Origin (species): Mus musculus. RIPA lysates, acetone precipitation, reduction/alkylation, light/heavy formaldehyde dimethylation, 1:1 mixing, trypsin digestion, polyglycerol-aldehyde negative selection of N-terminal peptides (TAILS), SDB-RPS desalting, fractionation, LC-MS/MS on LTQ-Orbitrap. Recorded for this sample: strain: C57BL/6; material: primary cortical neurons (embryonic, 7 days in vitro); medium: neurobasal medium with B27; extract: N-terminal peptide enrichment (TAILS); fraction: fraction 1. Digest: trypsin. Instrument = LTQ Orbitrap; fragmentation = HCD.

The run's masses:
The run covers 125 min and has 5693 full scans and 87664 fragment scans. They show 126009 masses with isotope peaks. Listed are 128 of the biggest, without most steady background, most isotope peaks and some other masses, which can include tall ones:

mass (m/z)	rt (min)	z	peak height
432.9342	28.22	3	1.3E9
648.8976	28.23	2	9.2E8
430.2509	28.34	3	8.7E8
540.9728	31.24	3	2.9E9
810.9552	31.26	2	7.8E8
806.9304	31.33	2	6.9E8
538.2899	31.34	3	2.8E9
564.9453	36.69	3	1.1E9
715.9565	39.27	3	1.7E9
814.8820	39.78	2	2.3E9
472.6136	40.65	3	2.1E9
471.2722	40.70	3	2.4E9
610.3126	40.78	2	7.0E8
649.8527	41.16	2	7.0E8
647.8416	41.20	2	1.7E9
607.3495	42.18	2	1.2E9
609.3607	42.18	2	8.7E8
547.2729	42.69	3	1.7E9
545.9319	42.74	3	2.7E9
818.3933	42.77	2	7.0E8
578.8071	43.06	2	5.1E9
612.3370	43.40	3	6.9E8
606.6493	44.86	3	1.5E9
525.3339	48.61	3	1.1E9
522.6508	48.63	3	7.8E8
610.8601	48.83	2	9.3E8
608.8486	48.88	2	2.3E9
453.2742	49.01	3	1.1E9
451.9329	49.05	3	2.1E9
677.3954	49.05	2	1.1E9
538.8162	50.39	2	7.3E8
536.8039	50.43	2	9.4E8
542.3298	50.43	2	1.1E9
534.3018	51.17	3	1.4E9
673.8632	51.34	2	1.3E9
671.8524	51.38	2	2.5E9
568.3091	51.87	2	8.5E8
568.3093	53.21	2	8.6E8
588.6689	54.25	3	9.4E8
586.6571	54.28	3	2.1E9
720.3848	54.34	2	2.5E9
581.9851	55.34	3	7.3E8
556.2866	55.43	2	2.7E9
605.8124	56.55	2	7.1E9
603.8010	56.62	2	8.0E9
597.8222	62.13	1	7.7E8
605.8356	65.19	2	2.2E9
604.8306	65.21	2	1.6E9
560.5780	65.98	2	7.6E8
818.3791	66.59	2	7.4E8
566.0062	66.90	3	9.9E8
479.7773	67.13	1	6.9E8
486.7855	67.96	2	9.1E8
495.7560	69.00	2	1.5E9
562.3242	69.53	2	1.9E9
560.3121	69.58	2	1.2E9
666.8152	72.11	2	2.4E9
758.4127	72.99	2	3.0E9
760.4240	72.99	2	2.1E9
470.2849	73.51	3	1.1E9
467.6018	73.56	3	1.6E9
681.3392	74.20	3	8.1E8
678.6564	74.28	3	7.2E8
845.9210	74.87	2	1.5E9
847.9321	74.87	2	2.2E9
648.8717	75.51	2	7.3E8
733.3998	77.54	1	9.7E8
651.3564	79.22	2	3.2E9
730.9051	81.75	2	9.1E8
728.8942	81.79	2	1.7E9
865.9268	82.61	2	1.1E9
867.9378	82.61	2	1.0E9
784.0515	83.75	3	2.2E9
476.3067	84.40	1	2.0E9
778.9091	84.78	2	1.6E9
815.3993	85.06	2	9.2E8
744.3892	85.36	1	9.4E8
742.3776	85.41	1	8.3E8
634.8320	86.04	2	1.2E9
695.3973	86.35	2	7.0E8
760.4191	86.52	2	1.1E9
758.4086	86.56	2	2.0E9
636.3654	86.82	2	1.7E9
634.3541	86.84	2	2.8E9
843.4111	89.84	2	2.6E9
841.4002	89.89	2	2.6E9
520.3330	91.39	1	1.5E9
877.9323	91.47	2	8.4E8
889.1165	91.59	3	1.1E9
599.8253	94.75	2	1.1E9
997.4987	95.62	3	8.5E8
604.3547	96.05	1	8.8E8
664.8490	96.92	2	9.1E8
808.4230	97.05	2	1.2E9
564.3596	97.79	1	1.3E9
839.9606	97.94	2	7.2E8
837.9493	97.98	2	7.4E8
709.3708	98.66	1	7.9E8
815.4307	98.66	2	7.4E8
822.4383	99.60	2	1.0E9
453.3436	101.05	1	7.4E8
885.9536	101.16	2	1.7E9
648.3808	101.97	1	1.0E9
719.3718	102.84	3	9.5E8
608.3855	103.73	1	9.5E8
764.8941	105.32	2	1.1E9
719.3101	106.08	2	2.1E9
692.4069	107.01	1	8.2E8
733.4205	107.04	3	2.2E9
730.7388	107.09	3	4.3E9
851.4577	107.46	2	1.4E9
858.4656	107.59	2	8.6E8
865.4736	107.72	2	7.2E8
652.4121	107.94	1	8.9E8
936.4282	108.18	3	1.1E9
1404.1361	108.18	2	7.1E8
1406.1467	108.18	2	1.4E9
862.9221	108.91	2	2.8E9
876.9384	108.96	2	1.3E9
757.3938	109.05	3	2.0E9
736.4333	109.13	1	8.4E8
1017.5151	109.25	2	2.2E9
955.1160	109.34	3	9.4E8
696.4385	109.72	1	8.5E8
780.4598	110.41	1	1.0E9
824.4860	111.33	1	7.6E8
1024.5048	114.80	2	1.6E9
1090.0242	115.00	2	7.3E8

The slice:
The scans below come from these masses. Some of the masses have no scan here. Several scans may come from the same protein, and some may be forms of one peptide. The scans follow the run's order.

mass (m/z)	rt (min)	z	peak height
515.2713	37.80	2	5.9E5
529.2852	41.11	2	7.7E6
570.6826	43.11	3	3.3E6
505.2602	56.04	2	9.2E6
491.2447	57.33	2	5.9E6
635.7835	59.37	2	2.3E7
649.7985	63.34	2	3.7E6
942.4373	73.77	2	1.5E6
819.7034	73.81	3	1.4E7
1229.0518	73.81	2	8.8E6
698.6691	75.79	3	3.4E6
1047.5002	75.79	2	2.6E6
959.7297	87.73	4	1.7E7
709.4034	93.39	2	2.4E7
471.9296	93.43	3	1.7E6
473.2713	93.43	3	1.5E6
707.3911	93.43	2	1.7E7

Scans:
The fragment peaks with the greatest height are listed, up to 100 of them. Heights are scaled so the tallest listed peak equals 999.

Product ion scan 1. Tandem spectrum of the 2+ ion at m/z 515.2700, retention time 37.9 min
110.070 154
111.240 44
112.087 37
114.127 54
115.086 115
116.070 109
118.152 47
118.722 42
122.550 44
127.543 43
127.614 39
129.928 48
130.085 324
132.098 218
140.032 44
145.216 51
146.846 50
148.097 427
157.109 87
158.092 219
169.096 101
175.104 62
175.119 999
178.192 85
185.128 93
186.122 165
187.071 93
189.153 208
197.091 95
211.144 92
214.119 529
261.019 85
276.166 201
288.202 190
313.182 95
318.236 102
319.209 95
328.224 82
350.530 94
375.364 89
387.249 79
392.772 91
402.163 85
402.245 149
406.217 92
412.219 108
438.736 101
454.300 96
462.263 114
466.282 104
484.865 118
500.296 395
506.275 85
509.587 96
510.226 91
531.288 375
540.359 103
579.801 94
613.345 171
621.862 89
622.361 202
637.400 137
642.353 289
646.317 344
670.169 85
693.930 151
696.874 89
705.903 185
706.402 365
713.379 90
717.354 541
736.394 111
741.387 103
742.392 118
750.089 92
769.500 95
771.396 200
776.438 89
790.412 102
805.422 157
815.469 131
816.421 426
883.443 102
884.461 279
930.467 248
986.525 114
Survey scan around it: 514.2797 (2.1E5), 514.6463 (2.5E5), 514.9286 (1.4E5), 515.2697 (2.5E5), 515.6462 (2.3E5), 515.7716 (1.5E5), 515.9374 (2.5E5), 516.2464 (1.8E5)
Peak annotations:
175.119,y(1) +R
402.245,y(3) +VQ
531.288,y(4) +E
646.317,y(5) +D
717.354,y(6) +A
816.421,y(7) +V
930.467,y(8) +N
214.119,b(2) +VN
157.109,y(1)-H2O
158.092,y(1)-NH3
197.091,b(2)-NH3
186.122,a(2)
112.087,Imm-R-NH3
First choice: VNVADEVQR
Reliability: high

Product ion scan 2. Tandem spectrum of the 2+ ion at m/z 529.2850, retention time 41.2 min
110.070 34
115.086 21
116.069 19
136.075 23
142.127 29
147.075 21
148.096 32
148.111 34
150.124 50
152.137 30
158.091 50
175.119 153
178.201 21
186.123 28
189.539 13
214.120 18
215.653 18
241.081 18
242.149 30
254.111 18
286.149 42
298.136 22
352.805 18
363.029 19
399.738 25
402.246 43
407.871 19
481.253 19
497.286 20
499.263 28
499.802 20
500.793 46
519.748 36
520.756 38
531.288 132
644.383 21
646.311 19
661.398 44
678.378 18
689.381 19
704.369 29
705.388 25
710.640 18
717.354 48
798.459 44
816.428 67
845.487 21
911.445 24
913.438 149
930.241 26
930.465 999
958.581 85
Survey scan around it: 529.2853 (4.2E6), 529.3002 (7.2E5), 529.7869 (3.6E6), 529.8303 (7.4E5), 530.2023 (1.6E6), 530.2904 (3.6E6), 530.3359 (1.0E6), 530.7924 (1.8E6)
Against scan 1, this peptide measures about 28.03 Da heavier. Shared peaks include that scan's y(1), y(3), y(4), y(5), y(6), y(7) and y(8). Moved by the same mass: that scan's b(2) to 242.149.
Peak annotations:
175.119,y(1) +R
402.246,y(3) +VQ
531.288,y(4) +E
646.311,y(5) +D
717.354,y(6) +A
816.428,y(7) +V
930.465,y(8) +N
242.149,b(2) +[Dimethyl]-VN
158.091,y(1)-NH3
286.149,y(2)-NH3
913.438,y(8)-NH3
186.123,internal NV-CO
214.120,internal NV
First choice: [Dimethyl]-VNVADEVQR
Reliability: fairly high

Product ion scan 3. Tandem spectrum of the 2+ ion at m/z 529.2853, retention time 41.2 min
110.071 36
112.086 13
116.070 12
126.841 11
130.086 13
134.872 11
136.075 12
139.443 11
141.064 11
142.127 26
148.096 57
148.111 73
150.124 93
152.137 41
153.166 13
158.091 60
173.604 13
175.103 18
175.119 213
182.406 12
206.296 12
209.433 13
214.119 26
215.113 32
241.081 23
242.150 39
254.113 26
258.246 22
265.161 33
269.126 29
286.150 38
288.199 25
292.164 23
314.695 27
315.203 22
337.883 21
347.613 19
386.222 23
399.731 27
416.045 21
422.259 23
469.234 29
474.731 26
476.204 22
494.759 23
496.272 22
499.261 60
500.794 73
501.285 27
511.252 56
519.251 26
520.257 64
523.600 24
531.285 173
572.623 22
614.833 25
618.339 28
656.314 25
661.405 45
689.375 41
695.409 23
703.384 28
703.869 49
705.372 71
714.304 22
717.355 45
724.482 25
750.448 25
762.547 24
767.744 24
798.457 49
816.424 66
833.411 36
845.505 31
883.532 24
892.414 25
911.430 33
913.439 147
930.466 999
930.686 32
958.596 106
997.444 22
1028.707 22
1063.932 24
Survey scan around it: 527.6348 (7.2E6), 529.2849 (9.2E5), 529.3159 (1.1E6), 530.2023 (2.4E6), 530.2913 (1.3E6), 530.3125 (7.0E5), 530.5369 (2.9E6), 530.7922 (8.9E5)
Same precursor as scan 2 and at about the same time. Recurring here: that scan's b(2), y(1), y(4), y(6), y(7) and y(8).
Peak annotations:
175.119,y(1) +R
531.285,y(4) +EVQ
717.355,y(6) +AD
816.424,y(7) +V
930.466,y(8) +N
242.150,b(2) +[Dimethyl]-VN
158.091,y(1)-NH3
286.150,y(2)-NH3
913.439,y(8)-NH3
214.119,internal NV
112.086,Imm-R-NH3
First choice: [Dimethyl]-VNVADEVQR
Reliability: fairly high

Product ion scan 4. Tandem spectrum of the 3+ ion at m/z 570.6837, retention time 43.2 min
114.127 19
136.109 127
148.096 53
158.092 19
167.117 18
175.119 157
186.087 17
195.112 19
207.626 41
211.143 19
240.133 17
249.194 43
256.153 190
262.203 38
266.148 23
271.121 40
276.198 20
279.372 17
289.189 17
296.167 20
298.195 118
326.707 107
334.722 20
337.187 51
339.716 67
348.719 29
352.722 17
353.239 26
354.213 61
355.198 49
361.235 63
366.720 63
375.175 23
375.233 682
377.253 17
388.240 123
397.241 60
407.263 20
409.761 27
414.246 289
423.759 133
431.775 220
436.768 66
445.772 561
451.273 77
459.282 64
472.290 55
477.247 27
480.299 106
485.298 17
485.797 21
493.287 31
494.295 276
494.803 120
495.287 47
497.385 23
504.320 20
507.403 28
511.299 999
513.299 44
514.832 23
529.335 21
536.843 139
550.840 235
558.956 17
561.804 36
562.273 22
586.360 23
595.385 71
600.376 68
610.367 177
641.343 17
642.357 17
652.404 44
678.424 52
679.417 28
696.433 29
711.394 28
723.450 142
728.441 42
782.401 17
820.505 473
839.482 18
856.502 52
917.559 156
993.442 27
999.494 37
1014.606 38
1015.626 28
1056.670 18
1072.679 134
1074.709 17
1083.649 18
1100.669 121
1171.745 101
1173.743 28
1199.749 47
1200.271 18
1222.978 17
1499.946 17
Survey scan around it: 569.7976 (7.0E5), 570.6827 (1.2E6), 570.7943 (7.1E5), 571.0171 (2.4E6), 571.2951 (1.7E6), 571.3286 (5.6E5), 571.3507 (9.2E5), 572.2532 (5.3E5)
Peak annotations:
175.119,y(1) +R
414.246,y(4) +PAA
207.626,y(4)^2+
511.299,y(5) +P
256.153,y(5)^2+
610.367,y(6) +V
723.450,y(7) +L
820.505,y(8) +P
917.559,y(9) +P
459.282,y(9)^2+
1014.606,y(10) +P
595.385,b(4)
298.195,b(4)^2+
696.433,b(5) +T
348.719,b(5)^2+
397.241,b(6)^2+ +P
445.772,b(7)^2+ +P
494.295,b(8)^2+ +P
1100.669,b(9) +L
550.840,b(9)^2+
1199.749,b(10) +V
600.376,b(10)^2+
158.092,y(1)-NH3
289.189,b(4)-H2O^2+
678.424,b(5)-H2O
339.716,b(5)-H2O^2+
388.240,b(6)-H2O^2+
436.768,b(7)-H2O^2+
485.298,b(8)-H2O^2+
1083.649,b(9)-NH3
136.109,a(1)
1072.679,a(9)
1171.745,a(10)
167.117,internal PP-CO
195.112,internal PP
211.143,internal PL
240.133,internal PAA
266.148,internal PPA
337.187,internal PPAA
407.263,internal PPLV
504.320,internal PPPLV
First choice: [Dimethyl:2H(4)]-MRK[Dimethyl:2H(4)]DTPPPLVPPAAR
Reliability: fairly high

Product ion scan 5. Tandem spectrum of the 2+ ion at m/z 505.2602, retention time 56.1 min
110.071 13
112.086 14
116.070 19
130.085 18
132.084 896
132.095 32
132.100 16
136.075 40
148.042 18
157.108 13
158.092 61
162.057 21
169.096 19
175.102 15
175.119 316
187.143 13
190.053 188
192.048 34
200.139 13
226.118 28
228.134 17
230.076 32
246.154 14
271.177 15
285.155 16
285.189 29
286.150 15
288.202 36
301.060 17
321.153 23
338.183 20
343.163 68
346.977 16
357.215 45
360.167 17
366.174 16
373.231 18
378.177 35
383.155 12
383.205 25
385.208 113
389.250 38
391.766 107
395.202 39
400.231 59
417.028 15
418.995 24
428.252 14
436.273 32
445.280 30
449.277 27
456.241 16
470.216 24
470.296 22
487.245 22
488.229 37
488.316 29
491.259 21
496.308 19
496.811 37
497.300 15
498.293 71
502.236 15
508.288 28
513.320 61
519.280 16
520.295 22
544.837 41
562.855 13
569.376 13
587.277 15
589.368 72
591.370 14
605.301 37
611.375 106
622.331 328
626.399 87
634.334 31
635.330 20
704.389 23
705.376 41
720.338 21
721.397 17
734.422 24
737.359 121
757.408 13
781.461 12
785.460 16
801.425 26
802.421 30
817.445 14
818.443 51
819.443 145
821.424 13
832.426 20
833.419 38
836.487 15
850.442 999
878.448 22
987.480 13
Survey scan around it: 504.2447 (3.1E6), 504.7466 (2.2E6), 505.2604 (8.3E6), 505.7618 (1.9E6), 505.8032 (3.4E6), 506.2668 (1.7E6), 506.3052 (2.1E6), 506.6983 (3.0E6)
Peak annotations:
175.119,y(1) +R
338.183,y(2) +Y
395.202,y(3) +G
508.288,y(4) +L
622.331,y(5) +N
737.359,y(6) +D
850.442,y(7) +L
502.236,b(4)
157.108,y(1)-H2O
158.092,y(1)-NH3
321.153,y(2)-NH3
378.177,y(3)-NH3
491.259,y(4)-NH3
605.301,y(5)-NH3
720.338,y(6)-NH3
832.426,y(7)-H2O
833.419,y(7)-NH3
132.084,a(1)
200.139,internal NL-CO
228.134,internal NL
230.076,internal DN
285.155,internal NLG
343.163,internal LDN
112.086,Imm-R-NH3
136.075,Imm-Y
First choice: [Dimethyl]-MLDNLGYR
Reliability: fairly high

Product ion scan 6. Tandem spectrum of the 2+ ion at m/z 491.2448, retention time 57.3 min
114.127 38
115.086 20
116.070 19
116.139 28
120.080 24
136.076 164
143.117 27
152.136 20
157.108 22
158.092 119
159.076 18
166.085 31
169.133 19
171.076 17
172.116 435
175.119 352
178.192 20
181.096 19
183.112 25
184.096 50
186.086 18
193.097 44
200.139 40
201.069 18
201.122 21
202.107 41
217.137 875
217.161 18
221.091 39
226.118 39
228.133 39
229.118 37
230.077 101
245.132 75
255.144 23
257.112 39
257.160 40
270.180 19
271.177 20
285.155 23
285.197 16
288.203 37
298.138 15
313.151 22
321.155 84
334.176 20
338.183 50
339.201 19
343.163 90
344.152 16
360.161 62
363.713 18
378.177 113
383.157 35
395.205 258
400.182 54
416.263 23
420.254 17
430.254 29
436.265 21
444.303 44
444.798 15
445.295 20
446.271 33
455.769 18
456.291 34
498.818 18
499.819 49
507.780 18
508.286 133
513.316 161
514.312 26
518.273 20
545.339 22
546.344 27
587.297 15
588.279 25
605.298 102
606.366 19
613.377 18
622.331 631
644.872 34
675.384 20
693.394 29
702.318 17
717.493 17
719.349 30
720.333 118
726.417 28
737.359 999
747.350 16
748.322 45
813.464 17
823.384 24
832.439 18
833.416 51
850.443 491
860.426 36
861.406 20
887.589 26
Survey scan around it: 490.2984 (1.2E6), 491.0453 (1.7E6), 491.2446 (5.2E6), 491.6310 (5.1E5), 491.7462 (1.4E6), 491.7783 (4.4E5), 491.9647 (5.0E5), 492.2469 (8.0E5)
Compared with scan 5, the neutral mass is about 28.03 Da lighter. Shared peaks include scan 5's y(1), y(2), y(3), y(4), y(5), y(6) and y(7).
Peak annotations:
175.119,y(1) +R
338.183,y(2) +Y
395.205,y(3) +G
508.286,y(4) +L
622.331,y(5) +N
737.359,y(6) +D
850.443,y(7) +L
245.132,b(2) +ML
360.161,b(3) +D
157.108,y(1)-H2O
158.092,y(1)-NH3
321.155,y(2)-NH3
378.177,y(3)-NH3
719.349,y(6)-H2O
720.333,y(6)-NH3
832.439,y(7)-H2O
833.416,y(7)-NH3
217.137,a(2)
193.097,internal GY-CO
200.139,internal NL-CO
201.122,internal LD-CO
221.091,internal GY
228.133,internal NL
229.118,internal LD
230.077,internal DN
285.155,internal NLG
334.176,internal LGY
343.163,internal LDN
400.182,internal DNLG
136.076,Imm-Y
First choice: MLDNLGYR
Reliability: high

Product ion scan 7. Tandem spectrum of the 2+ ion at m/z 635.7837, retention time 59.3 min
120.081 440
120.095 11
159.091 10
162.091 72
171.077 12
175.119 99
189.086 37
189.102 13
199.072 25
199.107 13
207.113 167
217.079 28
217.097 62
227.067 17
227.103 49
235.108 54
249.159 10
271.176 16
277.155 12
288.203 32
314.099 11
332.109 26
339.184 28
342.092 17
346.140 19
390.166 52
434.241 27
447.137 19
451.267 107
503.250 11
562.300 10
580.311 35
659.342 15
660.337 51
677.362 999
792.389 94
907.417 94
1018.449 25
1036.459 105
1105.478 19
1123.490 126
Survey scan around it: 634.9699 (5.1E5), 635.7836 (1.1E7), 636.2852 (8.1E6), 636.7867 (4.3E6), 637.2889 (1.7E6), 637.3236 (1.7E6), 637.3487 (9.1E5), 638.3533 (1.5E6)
Peak annotations:
175.119,y(1) +R
288.203,y(2) +L
451.267,y(3) +Y
580.311,y(4) +E
677.362,y(5) +P
339.184,y(5)^2+
792.389,y(6) +D
907.417,y(7) +D
1036.459,y(8) +E
1123.490,y(9) +S
235.108,b(2) +FS
271.176,y(2)-NH3
434.241,y(3)-NH3
562.300,y(4)-H2O
660.337,y(5)-NH3
1018.449,y(8)-H2O
1105.478,y(9)-H2O
217.097,b(2)-H2O
346.140,b(3)-H2O
207.113,a(2)
199.107,internal PE-CO
227.103,internal PE
249.159,internal YL-CO
277.155,internal YL
314.099,internal SED-H2O
332.109,internal SED
390.166,internal PEY
447.137,internal SEDD
503.250,internal PEYL
120.081,Imm-F
First choice: FSEDDPEYLR
Reliability: high

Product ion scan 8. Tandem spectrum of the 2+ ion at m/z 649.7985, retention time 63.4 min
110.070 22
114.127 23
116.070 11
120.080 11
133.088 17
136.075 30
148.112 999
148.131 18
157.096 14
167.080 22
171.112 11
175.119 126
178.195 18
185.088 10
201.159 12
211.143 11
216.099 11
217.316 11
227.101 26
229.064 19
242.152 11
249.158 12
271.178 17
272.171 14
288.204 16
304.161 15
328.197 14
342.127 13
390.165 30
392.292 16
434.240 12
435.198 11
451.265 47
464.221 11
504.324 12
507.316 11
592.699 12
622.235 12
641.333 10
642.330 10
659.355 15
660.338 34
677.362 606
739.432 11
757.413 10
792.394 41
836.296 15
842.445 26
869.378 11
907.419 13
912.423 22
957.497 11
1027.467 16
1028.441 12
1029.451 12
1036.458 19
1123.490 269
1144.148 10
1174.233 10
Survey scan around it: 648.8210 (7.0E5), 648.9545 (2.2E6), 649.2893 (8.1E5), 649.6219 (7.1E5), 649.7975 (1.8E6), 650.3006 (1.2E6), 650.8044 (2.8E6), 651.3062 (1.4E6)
Compared with scan 7, the neutral mass is about 28.03 Da heavier. Shared peaks include scan 7's y(1), y(2), y(3), y(5), y(6), y(7), y(8) and y(9).
Peak annotations:
175.119,y(1) +R
288.204,y(2) +L
451.265,y(3) +Y
677.362,y(5) +PE
792.394,y(6) +D
907.419,y(7) +D
1036.458,y(8) +E
1123.490,y(9) +S
622.235,b(5)
271.178,y(2)-NH3
434.240,y(3)-NH3
659.355,y(5)-H2O
660.338,y(5)-NH3
148.112,a(1)
227.101,internal PE
342.127,internal DPE
390.165,internal PEY
120.080,Imm-F
136.075,Imm-Y
First choice: [Dimethyl]-FSEDDPEYLR
Reliability: fairly high

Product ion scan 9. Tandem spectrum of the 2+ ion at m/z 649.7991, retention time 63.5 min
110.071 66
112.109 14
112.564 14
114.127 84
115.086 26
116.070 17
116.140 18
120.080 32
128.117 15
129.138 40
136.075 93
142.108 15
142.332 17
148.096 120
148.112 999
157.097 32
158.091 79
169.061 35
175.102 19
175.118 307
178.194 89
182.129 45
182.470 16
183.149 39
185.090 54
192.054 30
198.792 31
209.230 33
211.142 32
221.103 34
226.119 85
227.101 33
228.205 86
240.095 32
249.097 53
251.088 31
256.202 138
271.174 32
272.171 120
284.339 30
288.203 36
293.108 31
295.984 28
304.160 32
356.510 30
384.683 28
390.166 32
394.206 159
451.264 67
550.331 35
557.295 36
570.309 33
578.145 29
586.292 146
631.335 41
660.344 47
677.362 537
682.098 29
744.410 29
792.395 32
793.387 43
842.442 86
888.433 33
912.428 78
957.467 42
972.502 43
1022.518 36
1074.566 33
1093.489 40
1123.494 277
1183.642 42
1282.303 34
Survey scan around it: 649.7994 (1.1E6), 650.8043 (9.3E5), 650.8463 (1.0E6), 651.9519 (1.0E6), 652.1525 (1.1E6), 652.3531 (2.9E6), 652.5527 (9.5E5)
The same precursor as scan 8 and at about the same time. Recurring here: that scan's y(1), y(2), y(3), y(5), y(6) and y(9).
Peak annotations:
175.118,y(1) +R
288.203,y(2) +L
451.264,y(3) +Y
677.362,y(5) +PE
792.395,y(6) +D
1123.494,y(9) +SED
158.091,y(1)-NH3
271.174,y(2)-NH3
660.344,y(5)-NH3
148.112,a(1)
227.101,internal PE
390.166,internal PEY
120.080,Imm-F
136.075,Imm-Y
First choice: [Dimethyl]-FSEDDPEYLR
Reliability: fairly high

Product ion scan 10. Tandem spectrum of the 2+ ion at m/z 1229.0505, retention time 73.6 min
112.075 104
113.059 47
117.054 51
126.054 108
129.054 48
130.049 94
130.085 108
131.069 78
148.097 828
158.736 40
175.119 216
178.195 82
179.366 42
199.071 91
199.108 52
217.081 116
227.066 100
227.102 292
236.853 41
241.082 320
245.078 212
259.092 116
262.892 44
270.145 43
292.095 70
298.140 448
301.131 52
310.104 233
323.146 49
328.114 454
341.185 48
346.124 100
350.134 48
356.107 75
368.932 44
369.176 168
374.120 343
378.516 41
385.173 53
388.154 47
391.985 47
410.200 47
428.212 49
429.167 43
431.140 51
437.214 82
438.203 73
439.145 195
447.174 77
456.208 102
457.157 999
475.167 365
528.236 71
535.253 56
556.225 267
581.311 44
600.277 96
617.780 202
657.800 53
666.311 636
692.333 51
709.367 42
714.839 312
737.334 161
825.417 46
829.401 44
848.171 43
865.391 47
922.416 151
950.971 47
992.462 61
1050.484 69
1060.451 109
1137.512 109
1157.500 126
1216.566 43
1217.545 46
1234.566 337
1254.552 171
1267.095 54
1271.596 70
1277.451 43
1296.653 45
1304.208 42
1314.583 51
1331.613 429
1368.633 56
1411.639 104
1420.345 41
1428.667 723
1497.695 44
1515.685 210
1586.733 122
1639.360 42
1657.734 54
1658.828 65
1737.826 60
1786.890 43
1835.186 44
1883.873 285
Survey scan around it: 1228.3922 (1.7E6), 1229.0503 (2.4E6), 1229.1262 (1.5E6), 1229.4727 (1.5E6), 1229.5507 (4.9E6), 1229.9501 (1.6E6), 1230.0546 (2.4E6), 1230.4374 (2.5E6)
Peak annotations:
175.119,y(1) +R
437.214,y(3) +FD
600.277,y(4) +Y
737.334,y(5) +H
865.391,y(6) +Q
922.416,y(7) +G
1050.484,y(8) +Q
1137.512,y(9) +S
1234.566,y(10) +P
1331.613,y(11) +P
666.311,y(11)^2+
1428.667,y(12) +P
714.839,y(12)^2+
1515.685,y(13) +S
1586.733,y(14) +A
829.401,y(15)^2+ +A
1883.873,y(17) +PE
130.049,b(1) +[Acetyl]-S
259.092,b(2) +E
374.120,b(3) +D
475.167,b(4) +T
1216.566,y(10)-H2O
1217.545,y(10)-NH3
1314.583,y(11)-NH3
657.800,y(11)-NH3^2+
1411.639,y(12)-NH3
1497.695,y(13)-H2O
241.082,b(2)-H2O
356.107,b(3)-H2O
457.157,b(4)-H2O
556.225,b(5)-H2O
346.124,a(3)
447.174,a(4)
199.071,internal DT-H2O
199.108,internal PE-CO
217.081,internal DT
227.066,internal ED-H2O
227.102,internal PE
245.078,internal ED
298.140,internal PEA
301.131,internal HY
323.146,internal GQH
369.176,internal PEAA
410.200,internal PPSQ
456.208,internal PEAAS
First choice: [Acetyl]-SEDTVPEAASPPPSQGQHYFDR
Reliability: high

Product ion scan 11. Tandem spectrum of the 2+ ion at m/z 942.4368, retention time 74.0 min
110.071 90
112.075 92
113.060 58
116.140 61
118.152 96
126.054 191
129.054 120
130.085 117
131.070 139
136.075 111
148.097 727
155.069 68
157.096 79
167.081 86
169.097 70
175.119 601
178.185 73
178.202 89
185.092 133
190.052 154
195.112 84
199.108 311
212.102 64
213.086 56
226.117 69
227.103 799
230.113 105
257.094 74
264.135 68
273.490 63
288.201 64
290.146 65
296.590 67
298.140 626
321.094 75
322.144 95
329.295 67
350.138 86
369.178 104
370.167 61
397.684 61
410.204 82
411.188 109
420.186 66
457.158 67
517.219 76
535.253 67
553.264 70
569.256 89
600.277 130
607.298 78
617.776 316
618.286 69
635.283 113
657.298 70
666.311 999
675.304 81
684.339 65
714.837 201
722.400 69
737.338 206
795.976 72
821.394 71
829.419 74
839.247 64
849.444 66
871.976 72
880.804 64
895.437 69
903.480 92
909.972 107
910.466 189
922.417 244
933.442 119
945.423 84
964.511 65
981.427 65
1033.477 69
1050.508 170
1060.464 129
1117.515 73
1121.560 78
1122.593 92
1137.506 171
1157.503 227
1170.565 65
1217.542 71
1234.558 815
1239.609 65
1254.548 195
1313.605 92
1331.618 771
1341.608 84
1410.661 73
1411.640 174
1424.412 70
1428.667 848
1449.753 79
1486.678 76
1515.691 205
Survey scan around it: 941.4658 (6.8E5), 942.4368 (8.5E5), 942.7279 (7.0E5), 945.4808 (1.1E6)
Relative to scan 10, the neutral mass is about 573.23 Da lighter. The peaks in common include that scan's y(7), y(9), y(10), y(11), y(11)^2+, y(12), y(12)^2+ and y(13).
Peak annotations:
175.119,y(1) +R
290.146,y(2) +D
600.277,y(4) +YF
737.338,y(5) +H
922.417,y(7) +GQ
1137.506,y(9) +SQ
569.256,y(9)^2+
1234.558,y(10) +P
617.776,y(10)^2+
1331.618,y(11) +P
666.311,y(11)^2+
1428.667,y(12) +P
714.837,y(12)^2+
1515.691,y(13) +S
227.103,b(2) +PE
298.140,b(3) +A
369.178,b(4) +A
553.264,b(6) +SP
420.186,y(3)-NH3
1217.542,y(10)-NH3
1313.605,y(11)-H2O
657.298,y(11)-H2O^2+
1410.661,y(12)-H2O
1411.640,y(12)-NH3
535.253,b(6)-H2O
945.423,b(10)-NH3
199.108,a(2)
933.442,precursor-H2O^2+
157.096,internal SP-CO
167.081,internal SP-H2O
185.092,internal SP
195.112,internal PP
212.102,internal AAS-H2O
230.113,internal AAS
410.204,internal PPSQ
110.071,Imm-H
136.075,Imm-Y
First choice: PEAASPPPSQGQHYFDR
Reliability: high

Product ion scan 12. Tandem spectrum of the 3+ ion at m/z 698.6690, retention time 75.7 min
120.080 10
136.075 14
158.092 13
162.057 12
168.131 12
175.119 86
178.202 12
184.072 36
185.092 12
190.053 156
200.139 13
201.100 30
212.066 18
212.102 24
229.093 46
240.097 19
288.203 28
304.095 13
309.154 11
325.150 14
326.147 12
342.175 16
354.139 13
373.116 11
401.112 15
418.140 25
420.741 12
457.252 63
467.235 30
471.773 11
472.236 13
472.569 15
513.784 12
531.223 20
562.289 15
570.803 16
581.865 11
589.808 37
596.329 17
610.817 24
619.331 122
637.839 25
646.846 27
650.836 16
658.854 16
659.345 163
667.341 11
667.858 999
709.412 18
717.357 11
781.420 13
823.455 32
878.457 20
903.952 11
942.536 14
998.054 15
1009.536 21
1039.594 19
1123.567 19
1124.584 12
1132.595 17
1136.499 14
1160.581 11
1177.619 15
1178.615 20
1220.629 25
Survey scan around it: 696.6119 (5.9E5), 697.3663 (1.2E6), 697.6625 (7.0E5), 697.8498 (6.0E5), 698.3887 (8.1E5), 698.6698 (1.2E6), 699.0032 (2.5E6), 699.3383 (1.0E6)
Peak annotations:
175.119,y(1) +R
457.252,y(4) +PNA
420.741,y(7)^2+ +NIR
513.784,y(8)^2+ +W
570.803,y(9)^2+ +N
619.331,y(10)^2+ +P
667.858,y(11)^2+ +P
190.053,b(1) +[Acetyl]-M[Oxidation]
304.095,b(2) +N
418.140,b(3) +N
531.223,b(4) +L
158.092,y(1)-NH3
596.329,y(5)-NH3
709.412,y(6)-NH3
823.455,y(7)-NH3
1009.536,y(8)-NH3
1123.567,y(9)-NH3
562.289,y(9)-NH3^2+
1220.629,y(10)-NH3
610.817,y(10)-NH3^2+
659.345,y(11)-NH3^2+
240.097,b(2)-CH4SO
354.139,b(3)-CH4SO
401.112,b(3)-NH3
162.057,a(1)
201.100,internal NN-CO
212.102,internal PN
229.093,internal NN
309.154,internal PPN
342.175,internal NNL
First choice: [Acetyl]-M[Oxidation]NNLNDPPNWNIRPNAR
Reliability: high

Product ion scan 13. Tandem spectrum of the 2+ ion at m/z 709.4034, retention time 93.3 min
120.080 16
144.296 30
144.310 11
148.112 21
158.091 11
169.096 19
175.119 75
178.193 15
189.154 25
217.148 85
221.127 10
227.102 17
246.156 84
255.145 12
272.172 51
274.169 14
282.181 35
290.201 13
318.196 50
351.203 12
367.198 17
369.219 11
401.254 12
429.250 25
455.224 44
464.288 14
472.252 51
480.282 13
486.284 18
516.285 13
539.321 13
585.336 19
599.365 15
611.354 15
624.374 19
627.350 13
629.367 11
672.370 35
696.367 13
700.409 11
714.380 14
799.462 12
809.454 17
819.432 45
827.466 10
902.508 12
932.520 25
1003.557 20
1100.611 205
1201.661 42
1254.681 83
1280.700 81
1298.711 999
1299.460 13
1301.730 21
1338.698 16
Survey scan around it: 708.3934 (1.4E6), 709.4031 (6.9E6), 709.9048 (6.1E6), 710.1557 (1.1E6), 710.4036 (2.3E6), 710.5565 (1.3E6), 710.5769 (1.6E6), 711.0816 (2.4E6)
Peak annotations:
175.119,y(1) +R
246.156,y(2) +A
472.252,y(4) +PE
585.336,y(5) +L
672.370,y(6) +S
819.432,y(7) +F
932.520,y(8) +L
1003.557,y(9) +A
1100.611,y(10) +P
1201.661,y(11) +T
1298.711,y(12) +P
217.148,b(2) +[Dimethyl:2H(4)]-SP
318.196,b(3) +T
486.284,b(5) +PA
599.365,b(6) +L
158.091,y(1)-NH3
455.224,y(4)-NH3
1280.700,y(12)-H2O
189.154,a(2)
290.201,a(3)
169.096,internal PA
227.102,internal PE
282.181,internal PAL
367.198,internal PTPA
429.250,internal PALF
480.282,internal PTPAL
516.285,internal PALFS
627.350,internal PTPALF
629.367,internal PALFSL
120.080,Imm-F
First choice: [Dimethyl:2H(4)]-SPTPALFSLPEAR
Reliability: fairly high

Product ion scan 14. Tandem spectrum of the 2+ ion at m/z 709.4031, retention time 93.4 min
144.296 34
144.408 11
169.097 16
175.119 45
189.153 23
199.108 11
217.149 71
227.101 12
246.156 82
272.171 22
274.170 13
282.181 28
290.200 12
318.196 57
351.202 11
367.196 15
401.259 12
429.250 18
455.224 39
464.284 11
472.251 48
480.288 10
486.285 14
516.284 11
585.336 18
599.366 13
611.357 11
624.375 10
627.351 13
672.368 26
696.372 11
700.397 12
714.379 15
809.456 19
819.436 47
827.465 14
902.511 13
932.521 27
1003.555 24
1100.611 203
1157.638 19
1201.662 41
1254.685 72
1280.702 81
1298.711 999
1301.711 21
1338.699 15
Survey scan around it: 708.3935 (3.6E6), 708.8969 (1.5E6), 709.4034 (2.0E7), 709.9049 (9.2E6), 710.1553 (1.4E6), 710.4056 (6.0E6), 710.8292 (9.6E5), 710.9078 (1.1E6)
The same precursor as scan 13 and at about the same time. Shared peaks include that scan's y(5), y(6), y(7), y(8), y(9), y(10), y(11) and y(12).
Peak annotations:
175.119,y(1) +R
246.156,y(2) +A
472.251,y(4) +PE
585.336,y(5) +L
672.368,y(6) +S
819.436,y(7) +F
932.521,y(8) +L
1003.555,y(9) +A
1100.611,y(10) +P
1201.662,y(11) +T
1298.711,y(12) +P
217.149,b(2) +[Dimethyl:2H(4)]-SP
318.196,b(3) +T
486.285,b(5) +PA
599.366,b(6) +L
455.224,y(4)-NH3
1280.702,y(12)-H2O
189.153,a(2)
290.200,a(3)
700.397,precursor-H2O^2+
169.097,internal PA
199.108,internal PT
227.101,internal PE
282.181,internal PAL
367.196,internal PTPA
429.250,internal PALF
516.284,internal PALFS
627.351,internal PTPALF
First choice: [Dimethyl:2H(4)]-SPTPALFSLPEAR
Reliability: fairly high

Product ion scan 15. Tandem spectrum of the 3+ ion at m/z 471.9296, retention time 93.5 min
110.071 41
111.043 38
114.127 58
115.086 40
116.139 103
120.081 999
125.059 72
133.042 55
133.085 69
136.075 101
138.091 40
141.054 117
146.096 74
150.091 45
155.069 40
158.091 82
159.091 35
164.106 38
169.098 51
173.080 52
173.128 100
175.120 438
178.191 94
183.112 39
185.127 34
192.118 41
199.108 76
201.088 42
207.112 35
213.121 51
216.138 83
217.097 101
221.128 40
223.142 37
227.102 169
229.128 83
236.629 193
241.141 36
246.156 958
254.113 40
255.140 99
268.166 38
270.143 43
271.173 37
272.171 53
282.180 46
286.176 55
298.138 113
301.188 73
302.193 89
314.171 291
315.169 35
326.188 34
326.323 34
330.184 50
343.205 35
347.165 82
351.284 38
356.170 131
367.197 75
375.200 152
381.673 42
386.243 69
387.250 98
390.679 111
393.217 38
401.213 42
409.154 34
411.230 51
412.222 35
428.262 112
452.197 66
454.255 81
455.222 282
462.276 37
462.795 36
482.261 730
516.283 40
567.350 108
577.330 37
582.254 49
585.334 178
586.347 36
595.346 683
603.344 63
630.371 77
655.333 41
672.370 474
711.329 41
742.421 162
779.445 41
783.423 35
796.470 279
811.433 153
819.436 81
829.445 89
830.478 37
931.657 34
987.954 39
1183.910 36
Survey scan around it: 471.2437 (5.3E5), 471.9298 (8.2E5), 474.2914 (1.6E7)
Against scan 14, the neutral mass is about 4.02 Da lighter. Shared peaks include that scan's y(1), y(2), y(5), y(6) and y(7). Moved by the same mass: scan 14's b(2) to 213.121, b(3) to 314.171, b(5) to 482.261, b(6) to 595.346.
Peak annotations:
175.120,y(1) +R
246.156,y(2) +A
375.200,y(3) +E
236.629,y(4)^2+ +P
585.334,y(5) +L
672.370,y(6) +S
819.436,y(7) +F
213.121,b(2) +[Dimethyl]-SP
314.171,b(3) +T
411.230,b(4) +P
482.261,b(5) +A
595.346,b(6) +L
742.421,b(7) +F
829.445,b(8) +S
158.091,y(1)-NH3
229.128,y(2)-NH3
455.222,y(4)-NH3
655.333,y(6)-NH3
401.213,y(7)-H2O^2+
393.217,b(4)-H2O
577.330,b(6)-H2O
811.433,b(8)-H2O
185.127,a(2)
286.176,a(3)
567.350,a(6)
169.098,internal PA
199.108,internal PT
201.088,internal EA
227.102,internal PE
270.143,internal TPA
282.180,internal PAL
298.138,internal PEA
367.197,internal PTPA
516.283,internal PALFS
120.081,Imm-F
First choice: [Dimethyl]-SPTPALFSLPEAR
Reliability: fairly high

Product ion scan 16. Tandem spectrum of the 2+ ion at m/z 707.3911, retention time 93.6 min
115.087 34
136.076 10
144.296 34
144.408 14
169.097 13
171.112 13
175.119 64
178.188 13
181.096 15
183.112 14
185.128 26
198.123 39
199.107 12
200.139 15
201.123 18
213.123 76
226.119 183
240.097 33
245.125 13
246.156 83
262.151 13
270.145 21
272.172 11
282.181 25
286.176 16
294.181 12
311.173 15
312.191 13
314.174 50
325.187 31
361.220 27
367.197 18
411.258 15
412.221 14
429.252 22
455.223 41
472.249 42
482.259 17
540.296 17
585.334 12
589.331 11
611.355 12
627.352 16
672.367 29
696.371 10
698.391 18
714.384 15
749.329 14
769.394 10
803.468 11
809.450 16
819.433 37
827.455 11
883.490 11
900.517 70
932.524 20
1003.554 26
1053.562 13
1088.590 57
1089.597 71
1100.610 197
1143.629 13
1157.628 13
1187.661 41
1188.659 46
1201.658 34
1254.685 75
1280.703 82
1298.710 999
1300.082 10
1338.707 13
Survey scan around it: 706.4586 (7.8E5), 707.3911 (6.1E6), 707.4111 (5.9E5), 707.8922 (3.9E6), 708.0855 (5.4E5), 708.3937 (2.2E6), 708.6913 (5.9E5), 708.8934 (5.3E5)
The same neutral mass as scan 15, in a different charge state and at about the same time. The peaks in common include scan 15's b(2), b(3), b(5), y(1), y(2), y(5), y(6) and y(7).
Peak annotations:
175.119,y(1) +R
246.156,y(2) +A
472.249,y(4) +PE
585.334,y(5) +L
672.367,y(6) +S
819.433,y(7) +F
932.524,y(8) +L
1003.554,y(9) +A
1100.610,y(10) +P
1201.658,y(11) +T
1298.710,y(12) +P
213.123,b(2) +[Dimethyl]-SP
314.174,b(3) +T
482.259,b(5) +PA
455.223,y(4)-NH3
1280.703,y(12)-H2O
185.128,a(2)
286.176,a(3)
698.391,precursor-H2O^2+
169.097,internal PA
171.112,internal PT-CO
181.096,internal PT-H2O
183.112,internal SL-H2O
199.107,internal PT
201.123,internal SL
270.145,internal TPA
282.181,internal PAL
367.197,internal PTPA
429.252,internal PALF
627.352,internal PTPALF
First choice: [Dimethyl]-SPTPALFSLPEAR
Reliability: fairly high

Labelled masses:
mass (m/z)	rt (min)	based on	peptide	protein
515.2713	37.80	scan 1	VNVADEVQR	Add2
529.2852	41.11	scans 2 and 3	[Dimethyl]-VNVADEVQR	Add2
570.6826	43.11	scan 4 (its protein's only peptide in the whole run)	[Dimethyl:2H(4)]-MRK[Dimethyl:2H(4)]DTPPPLVPPAAR	Wdr77 (rests on one peptide)
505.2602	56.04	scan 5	[Dimethyl]-MLDNLGYR	Add2 (or a close relative)
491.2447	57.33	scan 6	MLDNLGYR	Add2 (or a close relative)
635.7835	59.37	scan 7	FSEDDPEYLR	Add2
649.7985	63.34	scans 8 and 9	[Dimethyl]-FSEDDPEYLR	Add2
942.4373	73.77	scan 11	PEAASPPPSQGQHYFDR	Add2
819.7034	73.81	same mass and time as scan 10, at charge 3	[Acetyl]-SEDTVPEAASPPPSQGQHYFDR	Add2
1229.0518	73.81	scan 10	[Acetyl]-SEDTVPEAASPPPSQGQHYFDR	Add2
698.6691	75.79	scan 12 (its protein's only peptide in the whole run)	[Acetyl]-M[Oxidation]NNLNDPPNWNIRPNAR	Ccdc127 (rests on one peptide)
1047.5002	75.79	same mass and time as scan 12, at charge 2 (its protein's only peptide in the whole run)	[Acetyl]-M[Oxidation]NNLNDPPNWNIRPNAR	Ccdc127 (rests on one peptide)
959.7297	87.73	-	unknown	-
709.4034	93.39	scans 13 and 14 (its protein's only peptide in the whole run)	[Dimethyl:2H(4)]-SPTPALFSLPEAR	Thoc1 (rests on one peptide)
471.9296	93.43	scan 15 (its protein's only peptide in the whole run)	[Dimethyl]-SPTPALFSLPEAR	Thoc1 (rests on one peptide)
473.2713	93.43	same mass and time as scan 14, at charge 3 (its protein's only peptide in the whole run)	[Dimethyl:2H(4)]-SPTPALFSLPEAR	Thoc1 (rests on one peptide)
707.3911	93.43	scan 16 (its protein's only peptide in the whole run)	[Dimethyl]-SPTPALFSLPEAR	Thoc1 (rests on one peptide)

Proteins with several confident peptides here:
- Scans 1, 2, 3, 5, 6, 7, 8, 9, 10 and 11: 5 peptides of Beta-adducin (Add2, Q9QYB8). These scans cover residues 2-33, 371-378 and 443-451 of its 725 residues. 1 of the peptides could also come from a close relative.